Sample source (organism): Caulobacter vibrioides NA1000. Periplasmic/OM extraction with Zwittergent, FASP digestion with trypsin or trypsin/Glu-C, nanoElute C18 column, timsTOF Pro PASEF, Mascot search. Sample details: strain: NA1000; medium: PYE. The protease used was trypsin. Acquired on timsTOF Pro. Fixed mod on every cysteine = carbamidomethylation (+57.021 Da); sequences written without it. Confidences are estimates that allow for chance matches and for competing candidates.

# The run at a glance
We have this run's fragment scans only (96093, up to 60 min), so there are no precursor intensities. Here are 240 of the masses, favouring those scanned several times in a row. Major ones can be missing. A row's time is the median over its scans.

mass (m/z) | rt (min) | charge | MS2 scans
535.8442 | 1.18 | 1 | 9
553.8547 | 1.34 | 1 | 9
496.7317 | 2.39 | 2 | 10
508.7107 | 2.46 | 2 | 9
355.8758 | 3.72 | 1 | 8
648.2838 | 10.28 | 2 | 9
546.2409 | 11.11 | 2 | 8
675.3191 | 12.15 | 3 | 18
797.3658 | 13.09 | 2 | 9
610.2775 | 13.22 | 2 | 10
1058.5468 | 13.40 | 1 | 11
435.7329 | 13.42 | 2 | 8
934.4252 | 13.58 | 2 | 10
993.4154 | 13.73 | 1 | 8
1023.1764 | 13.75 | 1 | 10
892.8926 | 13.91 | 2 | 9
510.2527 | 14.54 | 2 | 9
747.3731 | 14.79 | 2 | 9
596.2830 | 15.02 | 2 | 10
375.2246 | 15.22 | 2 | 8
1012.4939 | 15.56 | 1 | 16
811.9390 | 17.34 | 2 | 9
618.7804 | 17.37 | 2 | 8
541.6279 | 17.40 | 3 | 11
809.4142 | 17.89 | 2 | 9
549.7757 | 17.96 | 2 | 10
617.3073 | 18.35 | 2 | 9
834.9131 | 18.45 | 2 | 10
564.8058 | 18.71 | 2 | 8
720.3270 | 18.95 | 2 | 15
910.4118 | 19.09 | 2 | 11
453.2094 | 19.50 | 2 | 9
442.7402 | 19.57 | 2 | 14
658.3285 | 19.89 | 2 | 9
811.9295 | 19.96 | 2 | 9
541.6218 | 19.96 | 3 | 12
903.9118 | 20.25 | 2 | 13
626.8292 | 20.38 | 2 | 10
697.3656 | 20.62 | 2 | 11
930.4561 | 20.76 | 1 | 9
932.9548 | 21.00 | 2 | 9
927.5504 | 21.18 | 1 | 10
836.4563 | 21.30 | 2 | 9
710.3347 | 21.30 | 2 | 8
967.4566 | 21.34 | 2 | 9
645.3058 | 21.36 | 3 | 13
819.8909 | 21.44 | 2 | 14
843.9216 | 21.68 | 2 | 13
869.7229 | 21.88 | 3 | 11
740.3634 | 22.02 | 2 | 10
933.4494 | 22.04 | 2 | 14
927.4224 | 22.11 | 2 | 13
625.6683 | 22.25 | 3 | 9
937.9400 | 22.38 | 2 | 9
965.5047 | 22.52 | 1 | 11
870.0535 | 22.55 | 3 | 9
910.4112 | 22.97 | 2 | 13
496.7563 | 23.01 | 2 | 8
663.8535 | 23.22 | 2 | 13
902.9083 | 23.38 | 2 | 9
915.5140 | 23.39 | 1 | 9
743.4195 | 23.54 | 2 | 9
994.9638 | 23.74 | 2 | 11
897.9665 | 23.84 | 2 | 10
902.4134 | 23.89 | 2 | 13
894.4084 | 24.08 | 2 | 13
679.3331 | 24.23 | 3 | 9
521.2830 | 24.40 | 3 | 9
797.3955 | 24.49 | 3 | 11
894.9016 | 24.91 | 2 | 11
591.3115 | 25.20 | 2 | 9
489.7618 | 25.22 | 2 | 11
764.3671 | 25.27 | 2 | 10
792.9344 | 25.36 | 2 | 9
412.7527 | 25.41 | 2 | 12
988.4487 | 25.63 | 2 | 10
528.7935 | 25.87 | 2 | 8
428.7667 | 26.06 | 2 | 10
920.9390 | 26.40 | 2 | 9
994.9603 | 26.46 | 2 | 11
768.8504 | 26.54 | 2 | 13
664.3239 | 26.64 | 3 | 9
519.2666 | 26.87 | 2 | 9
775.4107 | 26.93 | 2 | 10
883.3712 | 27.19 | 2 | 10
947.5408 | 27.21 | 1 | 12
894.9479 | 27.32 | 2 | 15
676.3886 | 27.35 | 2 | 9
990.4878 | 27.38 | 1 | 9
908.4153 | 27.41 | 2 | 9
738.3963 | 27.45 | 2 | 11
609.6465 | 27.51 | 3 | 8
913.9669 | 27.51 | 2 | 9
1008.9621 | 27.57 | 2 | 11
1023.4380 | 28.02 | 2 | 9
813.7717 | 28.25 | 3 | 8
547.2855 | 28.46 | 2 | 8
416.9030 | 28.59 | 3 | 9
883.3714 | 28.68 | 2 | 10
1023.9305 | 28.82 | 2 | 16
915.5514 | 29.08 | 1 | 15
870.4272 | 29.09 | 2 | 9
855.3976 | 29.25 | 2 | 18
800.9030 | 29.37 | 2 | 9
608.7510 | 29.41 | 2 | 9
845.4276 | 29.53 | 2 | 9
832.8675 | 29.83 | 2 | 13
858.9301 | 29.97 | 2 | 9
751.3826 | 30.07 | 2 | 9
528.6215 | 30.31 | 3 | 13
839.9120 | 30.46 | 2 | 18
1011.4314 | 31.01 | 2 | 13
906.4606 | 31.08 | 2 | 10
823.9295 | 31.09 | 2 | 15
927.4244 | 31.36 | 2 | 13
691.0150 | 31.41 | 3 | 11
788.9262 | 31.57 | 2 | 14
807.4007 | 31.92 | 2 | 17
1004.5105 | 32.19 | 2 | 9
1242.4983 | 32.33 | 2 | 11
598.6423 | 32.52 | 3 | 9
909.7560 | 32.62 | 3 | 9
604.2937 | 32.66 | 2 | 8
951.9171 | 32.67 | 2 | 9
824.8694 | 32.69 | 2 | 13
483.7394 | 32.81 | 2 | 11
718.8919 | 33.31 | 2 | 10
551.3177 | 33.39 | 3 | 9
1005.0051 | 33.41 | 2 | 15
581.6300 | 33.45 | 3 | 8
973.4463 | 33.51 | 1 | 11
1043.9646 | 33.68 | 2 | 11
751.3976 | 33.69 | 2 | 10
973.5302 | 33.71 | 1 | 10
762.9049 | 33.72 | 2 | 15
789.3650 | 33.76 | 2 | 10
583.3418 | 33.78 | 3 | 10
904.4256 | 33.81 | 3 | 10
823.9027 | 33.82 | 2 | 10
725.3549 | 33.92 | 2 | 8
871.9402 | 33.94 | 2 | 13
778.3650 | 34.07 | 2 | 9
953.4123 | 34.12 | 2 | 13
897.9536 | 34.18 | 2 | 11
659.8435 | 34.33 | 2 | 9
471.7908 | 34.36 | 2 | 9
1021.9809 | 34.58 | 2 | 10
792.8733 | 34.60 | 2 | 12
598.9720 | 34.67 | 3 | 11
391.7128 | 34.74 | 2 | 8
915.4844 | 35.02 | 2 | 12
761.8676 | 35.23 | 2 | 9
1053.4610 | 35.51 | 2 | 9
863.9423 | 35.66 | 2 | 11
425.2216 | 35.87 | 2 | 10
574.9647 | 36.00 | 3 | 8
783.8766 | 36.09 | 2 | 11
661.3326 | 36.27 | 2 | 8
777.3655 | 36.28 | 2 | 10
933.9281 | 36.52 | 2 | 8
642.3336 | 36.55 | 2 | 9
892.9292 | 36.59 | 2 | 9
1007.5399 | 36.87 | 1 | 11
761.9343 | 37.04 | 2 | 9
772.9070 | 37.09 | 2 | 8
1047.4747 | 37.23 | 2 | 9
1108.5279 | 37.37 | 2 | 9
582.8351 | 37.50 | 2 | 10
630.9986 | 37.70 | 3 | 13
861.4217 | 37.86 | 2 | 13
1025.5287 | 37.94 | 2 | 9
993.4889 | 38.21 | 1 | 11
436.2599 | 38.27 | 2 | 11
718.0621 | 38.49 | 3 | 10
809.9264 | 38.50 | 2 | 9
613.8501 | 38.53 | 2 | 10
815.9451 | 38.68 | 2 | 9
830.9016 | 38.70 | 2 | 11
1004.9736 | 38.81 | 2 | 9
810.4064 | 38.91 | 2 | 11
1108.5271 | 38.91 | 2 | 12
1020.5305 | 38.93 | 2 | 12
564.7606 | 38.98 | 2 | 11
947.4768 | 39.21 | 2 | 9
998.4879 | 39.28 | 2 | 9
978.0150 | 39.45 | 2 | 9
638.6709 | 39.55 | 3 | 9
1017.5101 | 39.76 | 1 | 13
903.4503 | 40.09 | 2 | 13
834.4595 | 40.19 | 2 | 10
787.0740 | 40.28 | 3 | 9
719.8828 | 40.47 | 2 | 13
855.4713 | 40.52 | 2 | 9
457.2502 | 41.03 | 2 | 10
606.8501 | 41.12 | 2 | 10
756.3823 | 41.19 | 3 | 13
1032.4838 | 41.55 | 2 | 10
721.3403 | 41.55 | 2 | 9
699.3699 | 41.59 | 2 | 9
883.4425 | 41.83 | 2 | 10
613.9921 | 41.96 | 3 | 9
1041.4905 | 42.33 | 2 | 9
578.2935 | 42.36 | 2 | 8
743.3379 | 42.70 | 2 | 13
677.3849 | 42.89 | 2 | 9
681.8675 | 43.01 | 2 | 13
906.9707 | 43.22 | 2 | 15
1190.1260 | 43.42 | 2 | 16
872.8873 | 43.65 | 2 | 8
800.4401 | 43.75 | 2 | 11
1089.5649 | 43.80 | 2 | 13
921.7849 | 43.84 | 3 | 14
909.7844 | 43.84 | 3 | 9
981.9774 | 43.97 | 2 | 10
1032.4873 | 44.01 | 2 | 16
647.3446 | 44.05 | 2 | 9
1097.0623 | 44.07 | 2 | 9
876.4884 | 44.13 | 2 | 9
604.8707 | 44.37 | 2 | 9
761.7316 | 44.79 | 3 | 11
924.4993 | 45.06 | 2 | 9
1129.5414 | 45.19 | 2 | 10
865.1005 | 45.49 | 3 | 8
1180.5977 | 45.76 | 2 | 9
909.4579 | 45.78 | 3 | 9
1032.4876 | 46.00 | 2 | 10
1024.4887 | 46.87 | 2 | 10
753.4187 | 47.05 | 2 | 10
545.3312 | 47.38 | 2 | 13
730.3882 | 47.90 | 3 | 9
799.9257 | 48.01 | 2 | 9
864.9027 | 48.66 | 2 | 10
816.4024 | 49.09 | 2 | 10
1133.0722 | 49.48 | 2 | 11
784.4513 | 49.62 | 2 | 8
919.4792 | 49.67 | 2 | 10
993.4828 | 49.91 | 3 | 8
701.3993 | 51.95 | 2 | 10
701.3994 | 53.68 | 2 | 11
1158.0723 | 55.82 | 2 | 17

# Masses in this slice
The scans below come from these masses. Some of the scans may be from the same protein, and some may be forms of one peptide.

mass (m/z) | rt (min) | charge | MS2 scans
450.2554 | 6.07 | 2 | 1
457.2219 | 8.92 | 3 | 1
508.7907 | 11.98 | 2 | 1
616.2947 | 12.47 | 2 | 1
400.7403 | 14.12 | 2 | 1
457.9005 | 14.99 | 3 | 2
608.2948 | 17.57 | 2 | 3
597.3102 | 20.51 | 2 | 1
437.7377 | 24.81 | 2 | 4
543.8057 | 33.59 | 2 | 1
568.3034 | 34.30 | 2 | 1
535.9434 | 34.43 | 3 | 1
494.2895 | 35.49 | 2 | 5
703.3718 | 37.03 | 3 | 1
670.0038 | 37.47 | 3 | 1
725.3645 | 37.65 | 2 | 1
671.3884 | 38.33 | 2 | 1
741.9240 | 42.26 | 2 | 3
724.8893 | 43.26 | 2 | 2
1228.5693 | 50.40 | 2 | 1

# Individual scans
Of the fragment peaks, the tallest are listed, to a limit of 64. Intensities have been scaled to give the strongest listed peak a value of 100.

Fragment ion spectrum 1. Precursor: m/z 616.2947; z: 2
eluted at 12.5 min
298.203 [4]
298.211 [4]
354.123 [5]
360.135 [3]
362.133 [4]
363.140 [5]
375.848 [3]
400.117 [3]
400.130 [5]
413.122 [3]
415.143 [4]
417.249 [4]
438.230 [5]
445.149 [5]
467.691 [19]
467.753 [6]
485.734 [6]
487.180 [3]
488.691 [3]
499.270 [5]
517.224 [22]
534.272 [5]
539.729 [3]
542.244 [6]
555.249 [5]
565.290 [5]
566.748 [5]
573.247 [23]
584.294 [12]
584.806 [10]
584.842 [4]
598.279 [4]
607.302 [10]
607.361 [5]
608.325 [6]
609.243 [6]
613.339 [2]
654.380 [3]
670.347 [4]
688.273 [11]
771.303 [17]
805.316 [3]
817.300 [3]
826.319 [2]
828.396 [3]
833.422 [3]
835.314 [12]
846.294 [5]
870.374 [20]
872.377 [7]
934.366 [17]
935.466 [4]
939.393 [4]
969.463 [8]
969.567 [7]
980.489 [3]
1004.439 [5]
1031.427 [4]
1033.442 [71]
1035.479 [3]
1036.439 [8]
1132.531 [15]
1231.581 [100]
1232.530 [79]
Top candidate: VVVVM[Oxidation]DHCEK, probability 99%
Protein: Succinyl-CoA:3-ketoacid-coenzyme A transferase subunit B (CCNA_00207, A0A0H3C682)
Peak annotations: 298.21 [b(3)+], 400.13 [int M[Oxidation]DH], 413.12 [int DHC], 467.69 [y(7)++], 517.22 [y(8)++], 573.25 [y(4)+], 584.29 [p-CH4SO++], 688.27 [y(5)+], 771.30 [y(6)-CH4SO+], 817.30 [y(6)-H2O+], 835.31 [y(6)+], 870.37 [y(7)-CH4SO+], 934.37 [y(7)+], 1033.44 [y(8)+], 1231.58 [p+]

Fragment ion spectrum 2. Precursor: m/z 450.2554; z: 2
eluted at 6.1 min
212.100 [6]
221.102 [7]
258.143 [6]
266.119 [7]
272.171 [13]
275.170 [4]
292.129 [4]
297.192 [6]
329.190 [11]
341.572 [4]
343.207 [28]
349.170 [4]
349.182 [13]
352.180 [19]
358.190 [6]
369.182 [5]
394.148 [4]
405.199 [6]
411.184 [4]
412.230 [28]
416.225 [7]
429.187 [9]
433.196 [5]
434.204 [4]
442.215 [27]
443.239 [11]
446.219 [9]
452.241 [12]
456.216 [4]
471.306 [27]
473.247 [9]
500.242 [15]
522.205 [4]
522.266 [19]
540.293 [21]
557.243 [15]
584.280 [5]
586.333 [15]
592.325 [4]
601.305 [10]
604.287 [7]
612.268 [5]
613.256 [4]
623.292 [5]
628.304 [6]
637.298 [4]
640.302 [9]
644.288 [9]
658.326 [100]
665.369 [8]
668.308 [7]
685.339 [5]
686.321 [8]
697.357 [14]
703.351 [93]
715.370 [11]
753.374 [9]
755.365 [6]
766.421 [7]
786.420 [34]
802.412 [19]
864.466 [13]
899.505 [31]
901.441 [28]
Top candidate: LKGQGSPGR, probability 99%
Protein: DnaJ-class molecular chaperone (CCNA_02860, A0A0H3CBN0)
Peak annotations: 329.19 [y(3)+], 416.23 [y(4)+], 456.22 [y(5)-NH3+], 473.25 [y(5)+], 584.28 [y(6)-NH3+], 601.31 [y(6)+], 658.33 [y(7)+], 786.42 [y(8)+], 899.51 [p+]

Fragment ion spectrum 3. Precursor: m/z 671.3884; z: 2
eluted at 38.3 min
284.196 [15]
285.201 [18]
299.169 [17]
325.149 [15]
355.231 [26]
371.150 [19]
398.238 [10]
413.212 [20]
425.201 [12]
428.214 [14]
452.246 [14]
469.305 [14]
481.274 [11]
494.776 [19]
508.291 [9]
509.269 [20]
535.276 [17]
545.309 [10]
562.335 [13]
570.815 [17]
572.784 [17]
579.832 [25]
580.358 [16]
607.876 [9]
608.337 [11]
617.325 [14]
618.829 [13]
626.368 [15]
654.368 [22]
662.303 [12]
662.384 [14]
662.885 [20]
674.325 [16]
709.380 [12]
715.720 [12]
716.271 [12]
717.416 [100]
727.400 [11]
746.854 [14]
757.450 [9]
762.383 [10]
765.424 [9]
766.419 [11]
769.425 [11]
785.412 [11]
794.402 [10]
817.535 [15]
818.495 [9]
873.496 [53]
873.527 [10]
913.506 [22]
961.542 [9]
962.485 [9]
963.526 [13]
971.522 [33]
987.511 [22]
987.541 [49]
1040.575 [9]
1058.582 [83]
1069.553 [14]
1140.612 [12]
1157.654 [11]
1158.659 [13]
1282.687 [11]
Top candidate: ALVANGVADGLTLK, probability 90%
Protein: histidine kinase (CCNA_01814, A0A0H3C7H1)
Peak annotations: 284.20 [b(3)+], 355.23 [b(4)+], 398.24 [int LVAN], 452.25 [b(5)-NH3+], 508.29 [b(6)-H2O+], 509.27 [b(6)-NH3+], 570.82 [y(12)-NH3++], 608.34 [b(7)-NH3+], 662.38 [p-H2O++], 662.89 [p-NH3++], 717.42 [y(7)+], 794.40 [b(9)-NH3+], 873.50 [y(9)+], 963.53 [b(11)-H2O+], 987.54 [y(10)+], 1040.58 [y(11)-H2O+], 1058.58 [y(11)+], 1140.61 [y(12)-NH3+], 1157.65 [y(12)+], 1158.66 [y(12)+ isotope]

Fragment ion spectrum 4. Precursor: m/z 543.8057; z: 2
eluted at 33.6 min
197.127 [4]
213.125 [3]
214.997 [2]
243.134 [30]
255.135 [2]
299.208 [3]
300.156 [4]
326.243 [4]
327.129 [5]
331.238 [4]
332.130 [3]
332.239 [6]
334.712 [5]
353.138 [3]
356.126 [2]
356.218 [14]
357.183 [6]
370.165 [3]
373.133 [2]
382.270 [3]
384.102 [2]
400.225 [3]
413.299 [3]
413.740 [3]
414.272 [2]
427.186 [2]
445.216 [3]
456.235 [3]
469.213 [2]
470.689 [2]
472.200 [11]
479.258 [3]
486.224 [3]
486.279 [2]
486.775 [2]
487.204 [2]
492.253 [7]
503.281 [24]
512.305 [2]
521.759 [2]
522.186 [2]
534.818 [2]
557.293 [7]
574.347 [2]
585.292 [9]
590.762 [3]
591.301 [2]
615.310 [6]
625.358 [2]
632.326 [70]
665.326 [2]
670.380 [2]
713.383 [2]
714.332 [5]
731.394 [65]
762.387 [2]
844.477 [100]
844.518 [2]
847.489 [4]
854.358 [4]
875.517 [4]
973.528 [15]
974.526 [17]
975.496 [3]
Top candidate: LELVEGDALK, probability 99%
Protein: Ribosomal RNA small subunit methyltransferase A (rsmA, Q9A7N5)
Peak annotations: 243.13 [b(2)+], 300.16 [int DAL], 331.24 [y(3)+], 356.22 [b(3)+], 373.13 [int EGDA], 413.74 [y(8)-H2O++], 503.28 [y(5)+], 632.33 [y(6)+], 713.38 [y(7)-H2O+], 731.39 [y(7)+], 844.48 [y(8)+], 973.53 [y(9)+], 974.53 [y(9)+ isotope]

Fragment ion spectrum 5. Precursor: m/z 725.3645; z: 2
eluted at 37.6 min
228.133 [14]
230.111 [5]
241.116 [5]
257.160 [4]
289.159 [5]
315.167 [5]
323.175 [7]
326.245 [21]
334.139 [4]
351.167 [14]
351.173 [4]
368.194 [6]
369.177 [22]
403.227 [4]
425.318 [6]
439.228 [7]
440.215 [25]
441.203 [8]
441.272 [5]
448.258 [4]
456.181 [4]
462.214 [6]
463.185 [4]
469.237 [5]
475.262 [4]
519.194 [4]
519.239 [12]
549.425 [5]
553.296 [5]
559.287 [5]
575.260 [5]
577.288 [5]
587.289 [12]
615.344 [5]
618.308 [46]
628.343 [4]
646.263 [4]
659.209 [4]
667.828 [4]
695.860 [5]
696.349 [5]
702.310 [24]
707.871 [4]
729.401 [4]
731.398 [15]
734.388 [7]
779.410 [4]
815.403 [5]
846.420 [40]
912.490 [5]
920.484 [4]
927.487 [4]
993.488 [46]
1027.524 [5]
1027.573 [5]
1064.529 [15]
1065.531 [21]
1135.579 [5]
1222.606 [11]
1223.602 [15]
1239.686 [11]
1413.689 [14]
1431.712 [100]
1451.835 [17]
Top candidate: QVSAAFDIVGDAEK, probability 99%
Protein: DnaJ-class molecular chaperone (CCNA_02860, A0A0H3CBN0)
Peak annotations: 228.13 [b(2)+], 315.17 [b(3)+], 334.14 [int AFD], 368.19 [b(4)-H2O+], 369.18 [b(4)-NH3+], 439.23 [b(5)-H2O+], 440.22 [b(5)-NH3+], 462.21 [y(4)+], 519.24 [y(5)+], 559.29 [y(11)-H2O++], 587.29 [b(6)-NH3+], 618.31 [y(6)+], 702.31 [b(7)-NH3+], 731.40 [y(7)+], 815.40 [b(8)-NH3+], 846.42 [y(8)+], 993.49 [y(9)+], 1064.53 [y(10)+], 1135.58 [y(11)+], 1222.61 [y(12)+], 1223.60 [y(12)+ isotope]

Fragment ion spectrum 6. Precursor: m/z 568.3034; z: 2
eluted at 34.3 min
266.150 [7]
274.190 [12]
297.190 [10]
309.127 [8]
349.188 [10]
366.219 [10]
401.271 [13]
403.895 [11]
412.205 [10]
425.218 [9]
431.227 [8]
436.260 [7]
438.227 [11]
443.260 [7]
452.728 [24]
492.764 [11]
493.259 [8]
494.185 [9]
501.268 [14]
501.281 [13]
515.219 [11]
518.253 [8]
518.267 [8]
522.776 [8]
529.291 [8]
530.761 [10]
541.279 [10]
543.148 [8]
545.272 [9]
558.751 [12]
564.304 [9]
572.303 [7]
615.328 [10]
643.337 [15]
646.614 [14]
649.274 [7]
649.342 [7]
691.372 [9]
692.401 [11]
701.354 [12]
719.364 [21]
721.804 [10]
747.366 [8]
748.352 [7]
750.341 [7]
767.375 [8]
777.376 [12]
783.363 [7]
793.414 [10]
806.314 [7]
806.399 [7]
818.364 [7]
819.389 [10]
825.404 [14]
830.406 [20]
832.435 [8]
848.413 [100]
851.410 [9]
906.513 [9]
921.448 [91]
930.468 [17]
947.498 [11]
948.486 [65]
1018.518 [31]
Top candidate: AKTEAAFEVAV, probability 99%
Protein: Succinyl-CoA:3-ketoacid-coenzyme A transferase subunit B (CCNA_00207, A0A0H3C682)
Peak annotations: 501.27 [b(5)+], 564.30 [y(5)+], 572.30 [b(6)+], 691.37 [a(7)+], 701.35 [b(7)-H2O+], 719.36 [b(7)+], 830.41 [b(8)-H2O+], 848.41 [b(8)+], 930.47 [b(9)-NH3+], 947.50 [b(9)+], 1018.52 [b(10)+]

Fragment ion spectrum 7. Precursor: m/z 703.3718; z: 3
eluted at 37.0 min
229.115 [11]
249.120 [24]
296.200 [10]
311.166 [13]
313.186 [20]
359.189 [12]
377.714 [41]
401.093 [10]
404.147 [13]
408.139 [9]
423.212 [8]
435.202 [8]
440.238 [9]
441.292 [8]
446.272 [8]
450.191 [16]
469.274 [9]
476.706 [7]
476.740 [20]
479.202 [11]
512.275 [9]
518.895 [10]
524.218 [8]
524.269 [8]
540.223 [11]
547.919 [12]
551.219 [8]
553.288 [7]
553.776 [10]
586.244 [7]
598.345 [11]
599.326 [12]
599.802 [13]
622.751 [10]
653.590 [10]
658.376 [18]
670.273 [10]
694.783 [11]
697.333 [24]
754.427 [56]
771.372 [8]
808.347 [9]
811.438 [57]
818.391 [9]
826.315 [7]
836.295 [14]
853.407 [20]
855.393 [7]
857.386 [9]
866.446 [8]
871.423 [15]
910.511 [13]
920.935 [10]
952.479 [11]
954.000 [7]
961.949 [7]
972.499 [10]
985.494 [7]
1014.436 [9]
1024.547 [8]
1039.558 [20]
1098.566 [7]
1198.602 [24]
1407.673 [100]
Top candidate: LAQVGEGDTVVEVGPGPGGLTR, probability 90%
Protein: Ribosomal RNA small subunit methyltransferase A (rsmA, Q9A7N5)
Peak annotations: 313.19 [b(3)+], 377.71 [y(8)++], 446.27 [y(4)+], 469.27 [b(5)+], 754.43 [y(8)+], 811.44 [y(9)+], 853.41 [b(9)-H2O+], 871.42 [b(9)+], 910.51 [y(10)+], 952.48 [b(10)-H2O+], 1039.56 [y(11)+], 1198.60 [b(12)+]

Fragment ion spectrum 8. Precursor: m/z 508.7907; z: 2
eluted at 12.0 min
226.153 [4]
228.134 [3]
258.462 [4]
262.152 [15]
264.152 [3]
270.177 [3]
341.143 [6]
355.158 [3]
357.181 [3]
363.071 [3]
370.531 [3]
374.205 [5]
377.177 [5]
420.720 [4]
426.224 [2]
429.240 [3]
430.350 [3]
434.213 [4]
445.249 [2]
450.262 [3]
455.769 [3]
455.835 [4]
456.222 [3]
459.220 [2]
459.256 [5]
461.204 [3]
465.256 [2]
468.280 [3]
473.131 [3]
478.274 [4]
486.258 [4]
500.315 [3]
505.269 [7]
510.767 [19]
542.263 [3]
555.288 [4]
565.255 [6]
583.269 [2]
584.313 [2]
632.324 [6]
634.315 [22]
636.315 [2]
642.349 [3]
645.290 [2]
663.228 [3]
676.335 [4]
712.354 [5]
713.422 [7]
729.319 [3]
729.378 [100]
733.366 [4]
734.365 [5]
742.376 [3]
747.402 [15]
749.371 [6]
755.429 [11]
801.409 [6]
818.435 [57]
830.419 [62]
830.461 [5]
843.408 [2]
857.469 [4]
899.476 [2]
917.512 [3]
Top candidate: VVAIEKDSR, probability 99%
Protein: Ribosomal RNA small subunit methyltransferase A (rsmA, Q9A7N5)
Peak annotations: 262.15 [y(2)+], 270.18 [b(3)+], 374.21 [y(6)++], 377.18 [y(3)+], 459.26 [y(8)++], 486.26 [int IEKD], 505.27 [y(4)+], 634.32 [y(5)+], 729.38 [y(6)-H2O+], 747.40 [y(6)+], 755.43 [b(7)+], 801.41 [y(7)-NH3+], 818.44 [y(7)+], 917.51 [y(8)+]

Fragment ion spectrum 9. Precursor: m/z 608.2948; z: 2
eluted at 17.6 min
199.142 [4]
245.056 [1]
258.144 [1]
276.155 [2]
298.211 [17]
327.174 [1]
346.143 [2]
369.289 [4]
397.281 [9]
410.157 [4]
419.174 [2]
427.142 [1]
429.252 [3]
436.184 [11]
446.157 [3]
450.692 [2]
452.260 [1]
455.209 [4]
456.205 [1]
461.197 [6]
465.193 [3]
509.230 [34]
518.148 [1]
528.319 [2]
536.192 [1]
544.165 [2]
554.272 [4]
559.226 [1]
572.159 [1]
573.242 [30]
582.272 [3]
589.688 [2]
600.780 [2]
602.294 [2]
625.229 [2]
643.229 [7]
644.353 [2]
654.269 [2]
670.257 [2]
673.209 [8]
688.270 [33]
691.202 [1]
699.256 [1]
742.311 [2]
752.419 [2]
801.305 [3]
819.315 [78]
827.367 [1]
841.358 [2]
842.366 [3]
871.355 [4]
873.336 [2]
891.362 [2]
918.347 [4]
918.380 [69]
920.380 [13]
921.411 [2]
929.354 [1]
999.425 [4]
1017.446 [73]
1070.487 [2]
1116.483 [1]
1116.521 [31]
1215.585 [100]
Relative to scan 1, this peptide measures about 16.00 Da lighter. Shared peaks include scan 1's b(3)+, y(4)+ and y(5)+. Moved by the same mass, divided by the ion's charge: that scan's y(6)+ to 819.32, y(7)+ to 918.38, y(8)+ to 1017.45, y(8)++ to 509.23.
Top candidate: VVVVMDHCEK, probability 99%
Protein: Succinyl-CoA:3-ketoacid-coenzyme A transferase subunit B (CCNA_00207, A0A0H3C682)
Peak annotations: 199.14 [b(2)+], 258.14 [y(2)-H2O+], 276.16 [y(2)+], 298.21 [b(3)+], 346.14 [int VMD], 397.28 [b(4)+], 410.16 [y(6)++], 429.25 [int VVVM], 436.18 [y(3)+], 450.69 [y(7)-H2O++], 509.23 [y(8)++], 528.32 [b(5)+], 544.17 [int MDHC], 573.24 [y(4)+], 670.26 [y(5)-H2O+], 688.27 [y(5)+], 801.31 [y(6)-H2O+], 819.32 [y(6)+], 918.38 [y(7)+], 999.43 [y(8)-H2O+], 1017.45 [y(8)+], 1116.52 [y(9)+], 1215.59 [p+]

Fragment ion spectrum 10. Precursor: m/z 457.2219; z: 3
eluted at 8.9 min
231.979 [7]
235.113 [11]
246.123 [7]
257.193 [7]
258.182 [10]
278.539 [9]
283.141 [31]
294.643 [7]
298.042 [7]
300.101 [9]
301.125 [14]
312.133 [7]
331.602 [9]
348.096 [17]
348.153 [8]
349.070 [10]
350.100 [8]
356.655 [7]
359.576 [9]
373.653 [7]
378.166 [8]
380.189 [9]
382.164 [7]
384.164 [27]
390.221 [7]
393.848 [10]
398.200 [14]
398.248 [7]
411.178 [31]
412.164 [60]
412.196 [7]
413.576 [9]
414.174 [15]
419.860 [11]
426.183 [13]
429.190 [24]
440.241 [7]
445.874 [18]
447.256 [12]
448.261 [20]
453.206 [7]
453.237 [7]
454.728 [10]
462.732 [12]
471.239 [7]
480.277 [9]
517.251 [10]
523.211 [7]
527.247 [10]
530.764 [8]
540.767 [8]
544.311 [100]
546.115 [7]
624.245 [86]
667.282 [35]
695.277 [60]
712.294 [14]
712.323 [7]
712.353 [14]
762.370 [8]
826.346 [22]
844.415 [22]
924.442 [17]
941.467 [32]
Top candidate: QYHPDANPGDKK, probability 90%
Protein: DnaJ-class molecular chaperone (CCNA_02860, A0A0H3CBN0)
Peak annotations: 258.18 [y(2)-NH3+], 283.14 [int ANP], 312.13 [b(5)-H2O++], 356.66 [b(6)++], 398.20 [int PGDK], 411.18 [b(3)-H2O+], 412.16 [b(3)-NH3+], 429.19 [b(3)+], 447.26 [y(4)+], 471.24 [y(9)++], 530.76 [y(10)-H2O++], 544.31 [y(5)+], 624.25 [b(5)-NH3+], 695.28 [b(6)-NH3+], 712.29 [b(6)+], 712.35 [y(7)-NH3+], 826.35 [b(7)+], 844.42 [y(8)+], 924.44 [y(9)-NH3+], 941.47 [y(9)+]

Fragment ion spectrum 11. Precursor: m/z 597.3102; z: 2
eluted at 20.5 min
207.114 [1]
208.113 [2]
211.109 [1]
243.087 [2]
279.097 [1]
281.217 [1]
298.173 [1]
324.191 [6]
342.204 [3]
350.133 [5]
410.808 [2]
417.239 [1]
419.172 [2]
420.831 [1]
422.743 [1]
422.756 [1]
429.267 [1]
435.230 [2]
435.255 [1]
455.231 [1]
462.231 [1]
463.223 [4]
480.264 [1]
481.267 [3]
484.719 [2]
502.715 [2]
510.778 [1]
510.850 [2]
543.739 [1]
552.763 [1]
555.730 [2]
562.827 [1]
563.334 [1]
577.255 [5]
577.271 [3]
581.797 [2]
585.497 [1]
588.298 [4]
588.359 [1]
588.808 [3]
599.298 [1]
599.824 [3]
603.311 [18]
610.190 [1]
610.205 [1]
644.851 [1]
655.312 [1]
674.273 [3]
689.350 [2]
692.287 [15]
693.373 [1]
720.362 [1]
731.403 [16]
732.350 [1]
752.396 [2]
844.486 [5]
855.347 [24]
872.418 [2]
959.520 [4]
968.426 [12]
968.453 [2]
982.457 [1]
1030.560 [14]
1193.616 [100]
Top candidate: YADLKGEIER, probability 99%
Protein: 3-methyl-2-oxobutanoate hydroxymethyltransferase (panB, B8GVL8)
Peak annotations: 207.11 [a(2)+], 350.13 [b(3)+], 417.24 [y(3)+], 422.74 [y(7)++], 463.22 [b(4)+], 480.26 [y(8)++], 588.30 [p-H2O++], 588.81 [p-NH3++], 603.31 [y(5)+], 731.40 [y(6)+], 844.49 [y(7)+], 959.52 [y(8)+], 1030.56 [y(9)+], 1193.62 [p+]

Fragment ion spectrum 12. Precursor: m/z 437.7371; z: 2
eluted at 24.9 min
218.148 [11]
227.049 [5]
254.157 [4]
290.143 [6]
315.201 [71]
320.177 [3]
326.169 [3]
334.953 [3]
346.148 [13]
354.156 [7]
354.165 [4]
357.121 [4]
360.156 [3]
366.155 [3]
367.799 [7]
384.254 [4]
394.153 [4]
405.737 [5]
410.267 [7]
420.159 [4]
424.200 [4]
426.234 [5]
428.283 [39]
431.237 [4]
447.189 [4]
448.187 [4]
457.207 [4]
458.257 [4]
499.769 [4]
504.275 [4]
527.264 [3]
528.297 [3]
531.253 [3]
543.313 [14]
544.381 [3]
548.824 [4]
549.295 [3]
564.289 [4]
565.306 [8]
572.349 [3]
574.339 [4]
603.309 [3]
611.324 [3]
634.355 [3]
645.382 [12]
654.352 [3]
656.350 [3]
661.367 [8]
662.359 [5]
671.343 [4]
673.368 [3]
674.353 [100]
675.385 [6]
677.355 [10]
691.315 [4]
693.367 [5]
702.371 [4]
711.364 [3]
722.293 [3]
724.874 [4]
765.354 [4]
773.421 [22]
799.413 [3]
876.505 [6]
Top candidate: TVMDLPAK, probability 99%
Protein: Ribosomal RNA small subunit methyltransferase A (rsmA, Q9A7N5)
Peak annotations: 218.15 [y(2)+], 315.20 [y(3)+], 326.17 [int DLP], 360.16 [int MDL], 428.28 [y(4)+], 447.19 [b(4)+], 457.21 [int MDLP], 543.31 [y(5)+], 674.35 [y(6)+], 773.42 [y(7)+]

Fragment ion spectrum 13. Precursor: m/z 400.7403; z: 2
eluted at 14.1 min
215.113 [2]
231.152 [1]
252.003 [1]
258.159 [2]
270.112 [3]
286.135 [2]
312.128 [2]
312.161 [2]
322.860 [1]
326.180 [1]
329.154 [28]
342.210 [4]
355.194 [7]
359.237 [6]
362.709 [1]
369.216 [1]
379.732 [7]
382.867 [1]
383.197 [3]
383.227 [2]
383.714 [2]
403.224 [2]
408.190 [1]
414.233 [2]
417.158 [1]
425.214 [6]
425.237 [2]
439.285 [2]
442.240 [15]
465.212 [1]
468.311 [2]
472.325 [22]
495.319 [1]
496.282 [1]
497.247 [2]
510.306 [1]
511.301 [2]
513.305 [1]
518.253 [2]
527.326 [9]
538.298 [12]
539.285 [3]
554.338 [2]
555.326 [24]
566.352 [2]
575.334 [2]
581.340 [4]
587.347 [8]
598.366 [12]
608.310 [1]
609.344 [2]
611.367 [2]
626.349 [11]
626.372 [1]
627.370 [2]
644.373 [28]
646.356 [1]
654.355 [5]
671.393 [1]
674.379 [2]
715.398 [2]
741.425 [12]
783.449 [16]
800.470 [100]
Top candidate: RGDLLAR, probability 99%
Protein: DnaJ-class molecular chaperone (CCNA_02860, A0A0H3CBN0)
Peak annotations: 312.13 [b(3)-NH3+], 329.15 [b(3)+], 342.21 [y(3)-NH3+], 359.24 [y(3)+], 425.21 [b(4)-NH3+], 442.24 [b(4)+], 472.33 [y(4)+], 527.33 [a(5)+], 538.30 [b(5)-NH3+], 555.33 [b(5)+], 587.35 [y(5)+], 598.37 [a(6)+], 609.34 [b(6)-NH3+], 626.37 [b(6)+], 644.37 [y(6)+], 800.47 [p+]

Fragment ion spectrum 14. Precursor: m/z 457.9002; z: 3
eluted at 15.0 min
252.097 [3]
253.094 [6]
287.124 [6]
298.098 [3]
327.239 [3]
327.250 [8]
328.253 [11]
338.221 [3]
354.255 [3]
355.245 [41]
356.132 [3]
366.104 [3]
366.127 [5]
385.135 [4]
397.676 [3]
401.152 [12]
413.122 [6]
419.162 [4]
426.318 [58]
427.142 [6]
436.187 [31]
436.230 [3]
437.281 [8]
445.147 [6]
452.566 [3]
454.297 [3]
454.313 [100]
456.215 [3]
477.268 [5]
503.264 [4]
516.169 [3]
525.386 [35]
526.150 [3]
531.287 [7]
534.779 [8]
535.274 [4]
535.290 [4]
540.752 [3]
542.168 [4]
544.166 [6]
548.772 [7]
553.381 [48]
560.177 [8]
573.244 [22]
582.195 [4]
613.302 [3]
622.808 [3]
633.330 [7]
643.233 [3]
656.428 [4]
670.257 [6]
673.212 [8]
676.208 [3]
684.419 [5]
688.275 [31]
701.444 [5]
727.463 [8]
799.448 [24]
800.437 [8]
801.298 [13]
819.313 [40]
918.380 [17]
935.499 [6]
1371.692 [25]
Compared with scan 9, the neutral mass is about 156.10 Da heavier. The peaks in common include that scan's y(3)+, y(4)+, y(5)+, y(6)+ and y(7)+. Shifted by that mass: scan 9's b(2)+ to 355.25 (b(3)+ here), b(3)+ to 454.31 (b(4)+ here), b(4)+ to 553.38 (b(5)+ here), b(5)+ to 684.42 (b(6)+ here).
Top candidate: RVVVVMDHCEK, probability 99%
Protein: Succinyl-CoA:3-ketoacid-coenzyme A transferase subunit B (CCNA_00207, A0A0H3C682)
Peak annotations: 253.09 [int DH], 287.12 [y(4)++], 298.10 [int HC], 327.25 [a(3)+], 338.22 [b(3)-NH3+], 355.25 [b(3)+], 401.15 [y(6)-H2O++], 413.12 [int DHC], 419.16 [y(3)-NH3+], 426.32 [a(4)+], 427.14 [int HCE], 436.19 [y(3)+], 454.31 [b(4)+], 525.39 [a(5)+], 542.17 [int DHCE], 544.17 [int MDHC], 548.77 [b(9)++], 553.38 [b(5)+], 573.24 [y(4)+], 656.43 [a(6)+], 670.26 [y(5)-H2O+], 684.42 [b(6)+], 688.28 [y(5)+], 799.45 [b(7)+], 801.30 [y(6)-H2O+], 819.31 [y(6)+], 918.38 [y(7)+], 1371.69 [p+]

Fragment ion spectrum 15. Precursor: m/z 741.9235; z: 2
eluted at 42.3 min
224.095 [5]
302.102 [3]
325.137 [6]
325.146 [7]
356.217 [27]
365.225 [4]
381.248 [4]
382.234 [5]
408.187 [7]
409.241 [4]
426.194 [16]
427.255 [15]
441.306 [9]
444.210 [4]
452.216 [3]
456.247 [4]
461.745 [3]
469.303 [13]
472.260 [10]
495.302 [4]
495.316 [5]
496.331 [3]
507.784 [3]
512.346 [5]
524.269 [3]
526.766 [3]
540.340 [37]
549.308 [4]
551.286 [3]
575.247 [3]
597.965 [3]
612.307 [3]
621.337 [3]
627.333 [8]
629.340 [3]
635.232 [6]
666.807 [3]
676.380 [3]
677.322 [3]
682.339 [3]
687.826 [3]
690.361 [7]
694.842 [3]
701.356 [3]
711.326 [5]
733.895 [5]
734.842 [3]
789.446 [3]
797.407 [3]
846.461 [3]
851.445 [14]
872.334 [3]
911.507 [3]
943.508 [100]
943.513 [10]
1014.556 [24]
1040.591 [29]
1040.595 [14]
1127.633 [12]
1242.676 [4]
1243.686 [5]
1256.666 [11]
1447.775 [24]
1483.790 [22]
Top candidate: LIELAPGVTVDEVK, probability 99%
Protein: Succinyl-CoA:3-ketoacid-coenzyme A transferase subunit B (CCNA_00207, A0A0H3C682)
Peak annotations: 356.22 [b(3)+], 427.26 [int IELA], 441.31 [a(4)+], 469.30 [b(4)+], 472.26 [y(9)++], 507.78 [y(10)++], 512.35 [a(5)+], 540.34 [b(5)+], 676.38 [y(13)-H2O++], 690.36 [y(6)+], 789.45 [y(7)+], 846.46 [y(8)+], 943.51 [y(9)+], 1014.56 [y(10)+], 1127.63 [y(11)+], 1256.67 [y(12)+]

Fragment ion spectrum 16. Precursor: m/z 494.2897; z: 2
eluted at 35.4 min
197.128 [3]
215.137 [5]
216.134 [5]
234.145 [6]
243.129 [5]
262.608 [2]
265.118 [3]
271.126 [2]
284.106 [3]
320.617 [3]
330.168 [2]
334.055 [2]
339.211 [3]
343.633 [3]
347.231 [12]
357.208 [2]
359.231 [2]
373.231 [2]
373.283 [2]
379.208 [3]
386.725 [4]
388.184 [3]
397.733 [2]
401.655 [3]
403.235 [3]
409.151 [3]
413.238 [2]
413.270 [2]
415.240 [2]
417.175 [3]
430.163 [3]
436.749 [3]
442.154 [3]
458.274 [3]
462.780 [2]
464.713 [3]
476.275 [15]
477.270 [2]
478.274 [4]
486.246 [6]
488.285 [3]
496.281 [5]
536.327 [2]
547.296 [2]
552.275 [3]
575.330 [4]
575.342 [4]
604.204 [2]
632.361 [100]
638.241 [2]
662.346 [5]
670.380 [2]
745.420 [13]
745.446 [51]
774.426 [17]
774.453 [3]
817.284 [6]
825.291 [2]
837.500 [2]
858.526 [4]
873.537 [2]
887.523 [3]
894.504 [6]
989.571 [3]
Top candidate: ELLGVELSK, probability 99%
Protein: Ribonuclease D (CCNA_03717, A0A0H3CFR3)
Peak annotations: 215.14 [a(2)+], 216.13 [y(2)-H2O+], 234.15 [y(2)+], 243.13 [b(2)+], 330.17 [int ELS], 347.23 [y(3)+], 373.23 [y(7)++], 413.24 [b(4)+], 476.28 [y(4)+], 575.34 [y(5)+], 632.36 [y(6)+], 745.45 [y(7)+], 858.53 [y(8)+]

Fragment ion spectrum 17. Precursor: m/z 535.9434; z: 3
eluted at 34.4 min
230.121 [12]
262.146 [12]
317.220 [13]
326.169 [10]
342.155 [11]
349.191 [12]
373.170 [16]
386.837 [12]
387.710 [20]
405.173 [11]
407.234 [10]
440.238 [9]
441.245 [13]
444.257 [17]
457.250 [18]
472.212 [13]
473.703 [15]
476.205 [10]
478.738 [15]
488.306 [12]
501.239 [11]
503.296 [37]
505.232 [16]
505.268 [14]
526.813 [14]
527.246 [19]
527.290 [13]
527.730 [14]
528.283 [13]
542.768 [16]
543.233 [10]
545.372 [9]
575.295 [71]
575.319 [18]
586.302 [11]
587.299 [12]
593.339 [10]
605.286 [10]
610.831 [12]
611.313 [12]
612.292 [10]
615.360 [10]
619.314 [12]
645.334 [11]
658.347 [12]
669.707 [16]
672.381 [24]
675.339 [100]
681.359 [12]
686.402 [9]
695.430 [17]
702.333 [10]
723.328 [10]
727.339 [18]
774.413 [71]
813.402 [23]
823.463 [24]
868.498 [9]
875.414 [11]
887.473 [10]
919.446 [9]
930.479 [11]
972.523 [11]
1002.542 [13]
Top candidate: QVSAAFDIVGDAEKR, probability 90%
Protein: DnaJ-class molecular chaperone (CCNA_02860, A0A0H3CBN0)
Peak annotations: 387.71 [y(7)++], 444.26 [y(8)++], 503.30 [y(4)+], 575.30 [y(10)++], 586.30 [b(6)-H2O+], 675.34 [y(6)+], 774.41 [y(7)+]

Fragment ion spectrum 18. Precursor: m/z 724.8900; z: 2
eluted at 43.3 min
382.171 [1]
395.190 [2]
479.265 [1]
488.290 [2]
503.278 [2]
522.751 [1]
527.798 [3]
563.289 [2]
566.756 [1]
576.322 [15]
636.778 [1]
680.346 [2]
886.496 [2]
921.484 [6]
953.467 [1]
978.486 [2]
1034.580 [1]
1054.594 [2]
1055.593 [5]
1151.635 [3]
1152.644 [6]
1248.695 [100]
Top candidate: AEPPPAEVVAALER, probability 90%
Protein: Ribosomal RNA small subunit methyltransferase A (rsmA, Q9A7N5)
Peak annotations: 395.19 [b(4)+], 479.27 [y(9)++], 488.29 [y(4)+], 527.80 [y(10)++], 563.29 [b(6)+], 576.32 [y(11)++], 886.50 [y(8)+], 1054.59 [y(10)+], 1151.64 [y(11)+], 1248.70 [y(12)+]

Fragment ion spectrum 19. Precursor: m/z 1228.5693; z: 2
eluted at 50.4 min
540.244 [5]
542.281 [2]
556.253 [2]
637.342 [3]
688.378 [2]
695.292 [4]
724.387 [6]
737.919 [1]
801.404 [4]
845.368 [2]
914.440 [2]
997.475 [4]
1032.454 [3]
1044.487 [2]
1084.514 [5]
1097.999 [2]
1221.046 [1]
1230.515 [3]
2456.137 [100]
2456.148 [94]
Top candidate: QTITELDSSSYFSSADSFAMIR, probability 60%
Protein: Succinyl-CoA:3-ketoacid-coenzyme A transferase subunit B (CCNA_00207, A0A0H3C682), if the peptide is right
Peak annotations: 556.25 [b(5)-NH3+], 637.34 [y(5)+], 724.39 [y(6)+], 801.40 [b(7)+], 997.48 [y(9)+], 1044.49 [b(10)-H2O+], 1084.51 [y(10)+], 2456.14 [p+]

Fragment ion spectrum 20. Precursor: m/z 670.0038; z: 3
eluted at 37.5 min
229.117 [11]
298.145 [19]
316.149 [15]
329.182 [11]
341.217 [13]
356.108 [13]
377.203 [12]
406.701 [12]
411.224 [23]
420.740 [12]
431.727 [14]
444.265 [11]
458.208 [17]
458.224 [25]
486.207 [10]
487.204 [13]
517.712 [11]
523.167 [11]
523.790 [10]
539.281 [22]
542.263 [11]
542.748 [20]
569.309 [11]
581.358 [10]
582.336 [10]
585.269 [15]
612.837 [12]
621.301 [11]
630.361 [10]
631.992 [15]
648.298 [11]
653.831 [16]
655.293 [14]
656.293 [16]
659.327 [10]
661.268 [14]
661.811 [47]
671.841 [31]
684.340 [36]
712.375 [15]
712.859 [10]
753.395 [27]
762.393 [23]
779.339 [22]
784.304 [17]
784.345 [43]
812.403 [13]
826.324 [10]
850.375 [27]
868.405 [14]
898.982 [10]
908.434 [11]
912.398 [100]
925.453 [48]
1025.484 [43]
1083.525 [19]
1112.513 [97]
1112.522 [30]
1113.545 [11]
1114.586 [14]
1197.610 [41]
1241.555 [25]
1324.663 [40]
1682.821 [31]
Top candidate: DPLCVVQLSAGDGDAHVVR, probability 99%
Protein: Ribonuclease D (CCNA_03717, A0A0H3CFR3)
Peak annotations: 329.18 [int QLS], 341.22 [int VQL], 377.20 [y(7)++], 458.21 [a(4)+], 486.21 [b(4)+], 542.26 [y(11)++], 569.31 [int PLCVV], 581.36 [y(5)+], 585.27 [b(5)+], 653.83 [y(13)-H2O++], 684.34 [b(6)+], 712.38 [y(14)++], 753.40 [y(7)+], 812.40 [b(7)+], 908.43 [y(9)-NH3+], 925.45 [y(9)+], 1083.53 [y(11)+], 1324.66 [y(13)+], 1682.82 [y(16)+]

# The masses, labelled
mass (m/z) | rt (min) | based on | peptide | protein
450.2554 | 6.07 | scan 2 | LKGQGSPGR | DnaJ-class molecular chaperone (A0A0H3CBN0)
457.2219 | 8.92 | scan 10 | QYHPDANPGDKK | DnaJ-class molecular chaperone (A0A0H3CBN0)
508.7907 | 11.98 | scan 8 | VVAIEKDSR | rsmA
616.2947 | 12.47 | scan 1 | VVVVM[Oxidation]DHCEK | Succinyl-CoA:3-ketoacid-coenzyme A transferase subunit B (A0A0H3C682)
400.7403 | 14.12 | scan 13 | RGDLLAR | DnaJ-class molecular chaperone (A0A0H3CBN0)
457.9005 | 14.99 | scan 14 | RVVVVMDHCEK | Succinyl-CoA:3-ketoacid-coenzyme A transferase subunit B (A0A0H3C682)
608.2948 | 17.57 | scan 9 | VVVVMDHCEK | Succinyl-CoA:3-ketoacid-coenzyme A transferase subunit B (A0A0H3C682)
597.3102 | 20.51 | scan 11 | YADLKGEIER | panB
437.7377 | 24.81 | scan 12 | TVMDLPAK | rsmA
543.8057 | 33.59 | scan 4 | LELVEGDALK | rsmA
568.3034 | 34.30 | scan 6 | AKTEAAFEVAV | Succinyl-CoA:3-ketoacid-coenzyme A transferase subunit B (A0A0H3C682)
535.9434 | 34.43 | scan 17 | QVSAAFDIVGDAEKR | DnaJ-class molecular chaperone (A0A0H3CBN0)
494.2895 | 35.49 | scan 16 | ELLGVELSK | Ribonuclease D (A0A0H3CFR3)
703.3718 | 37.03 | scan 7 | LAQVGEGDTVVEVGPGPGGLTR | rsmA
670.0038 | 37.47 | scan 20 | DPLCVVQLSAGDGDAHVVR | Ribonuclease D (A0A0H3CFR3)
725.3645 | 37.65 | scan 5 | QVSAAFDIVGDAEK | DnaJ-class molecular chaperone (A0A0H3CBN0)
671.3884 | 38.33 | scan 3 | ALVANGVADGLTLK | histidine kinase (A0A0H3C7H1)
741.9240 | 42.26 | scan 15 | LIELAPGVTVDEVK | Succinyl-CoA:3-ketoacid-coenzyme A transferase subunit B (A0A0H3C682)
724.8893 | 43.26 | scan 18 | AEPPPAEVVAALER | rsmA
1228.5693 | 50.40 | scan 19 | QTITELDSSSYFSSADSFAMIR (uncertain) | Succinyl-CoA:3-ketoacid-coenzyme A transferase subunit B (A0A0H3C682), if the peptide is right

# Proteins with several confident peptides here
- Scans 1, 6, 9, 14 and 15: 4 peptides of Succinyl-CoA:3-ketoacid-coenzyme A transferase subunit B (CCNA_00207, A0A0H3C682). These scans cover residues 138-148 and 189-213 of its 213 residues. Scan 19 may belong here too.
- Scans 2, 5, 10, 13 and 17: 5 peptides of DnaJ-class molecular chaperone (CCNA_02860, A0A0H3CBN0). These scans cover residues 30-41, 48-62, 190-198 and 277-283 of its 314 residues.
- Scans 4, 7, 8, 12 and 18: 5 peptides of Ribosomal RNA small subunit methyltransferase A (rsmA, Q9A7N5). These scans cover residues 23-44, 53-61, 77-86, 161-168 and 187-200 of its 258 residues.
- Scans 16 and 20: 2 peptides of Ribonuclease D (CCNA_03717, A0A0H3CFR3). These scans cover residues 35-53 and 123-131 of its 205 residues.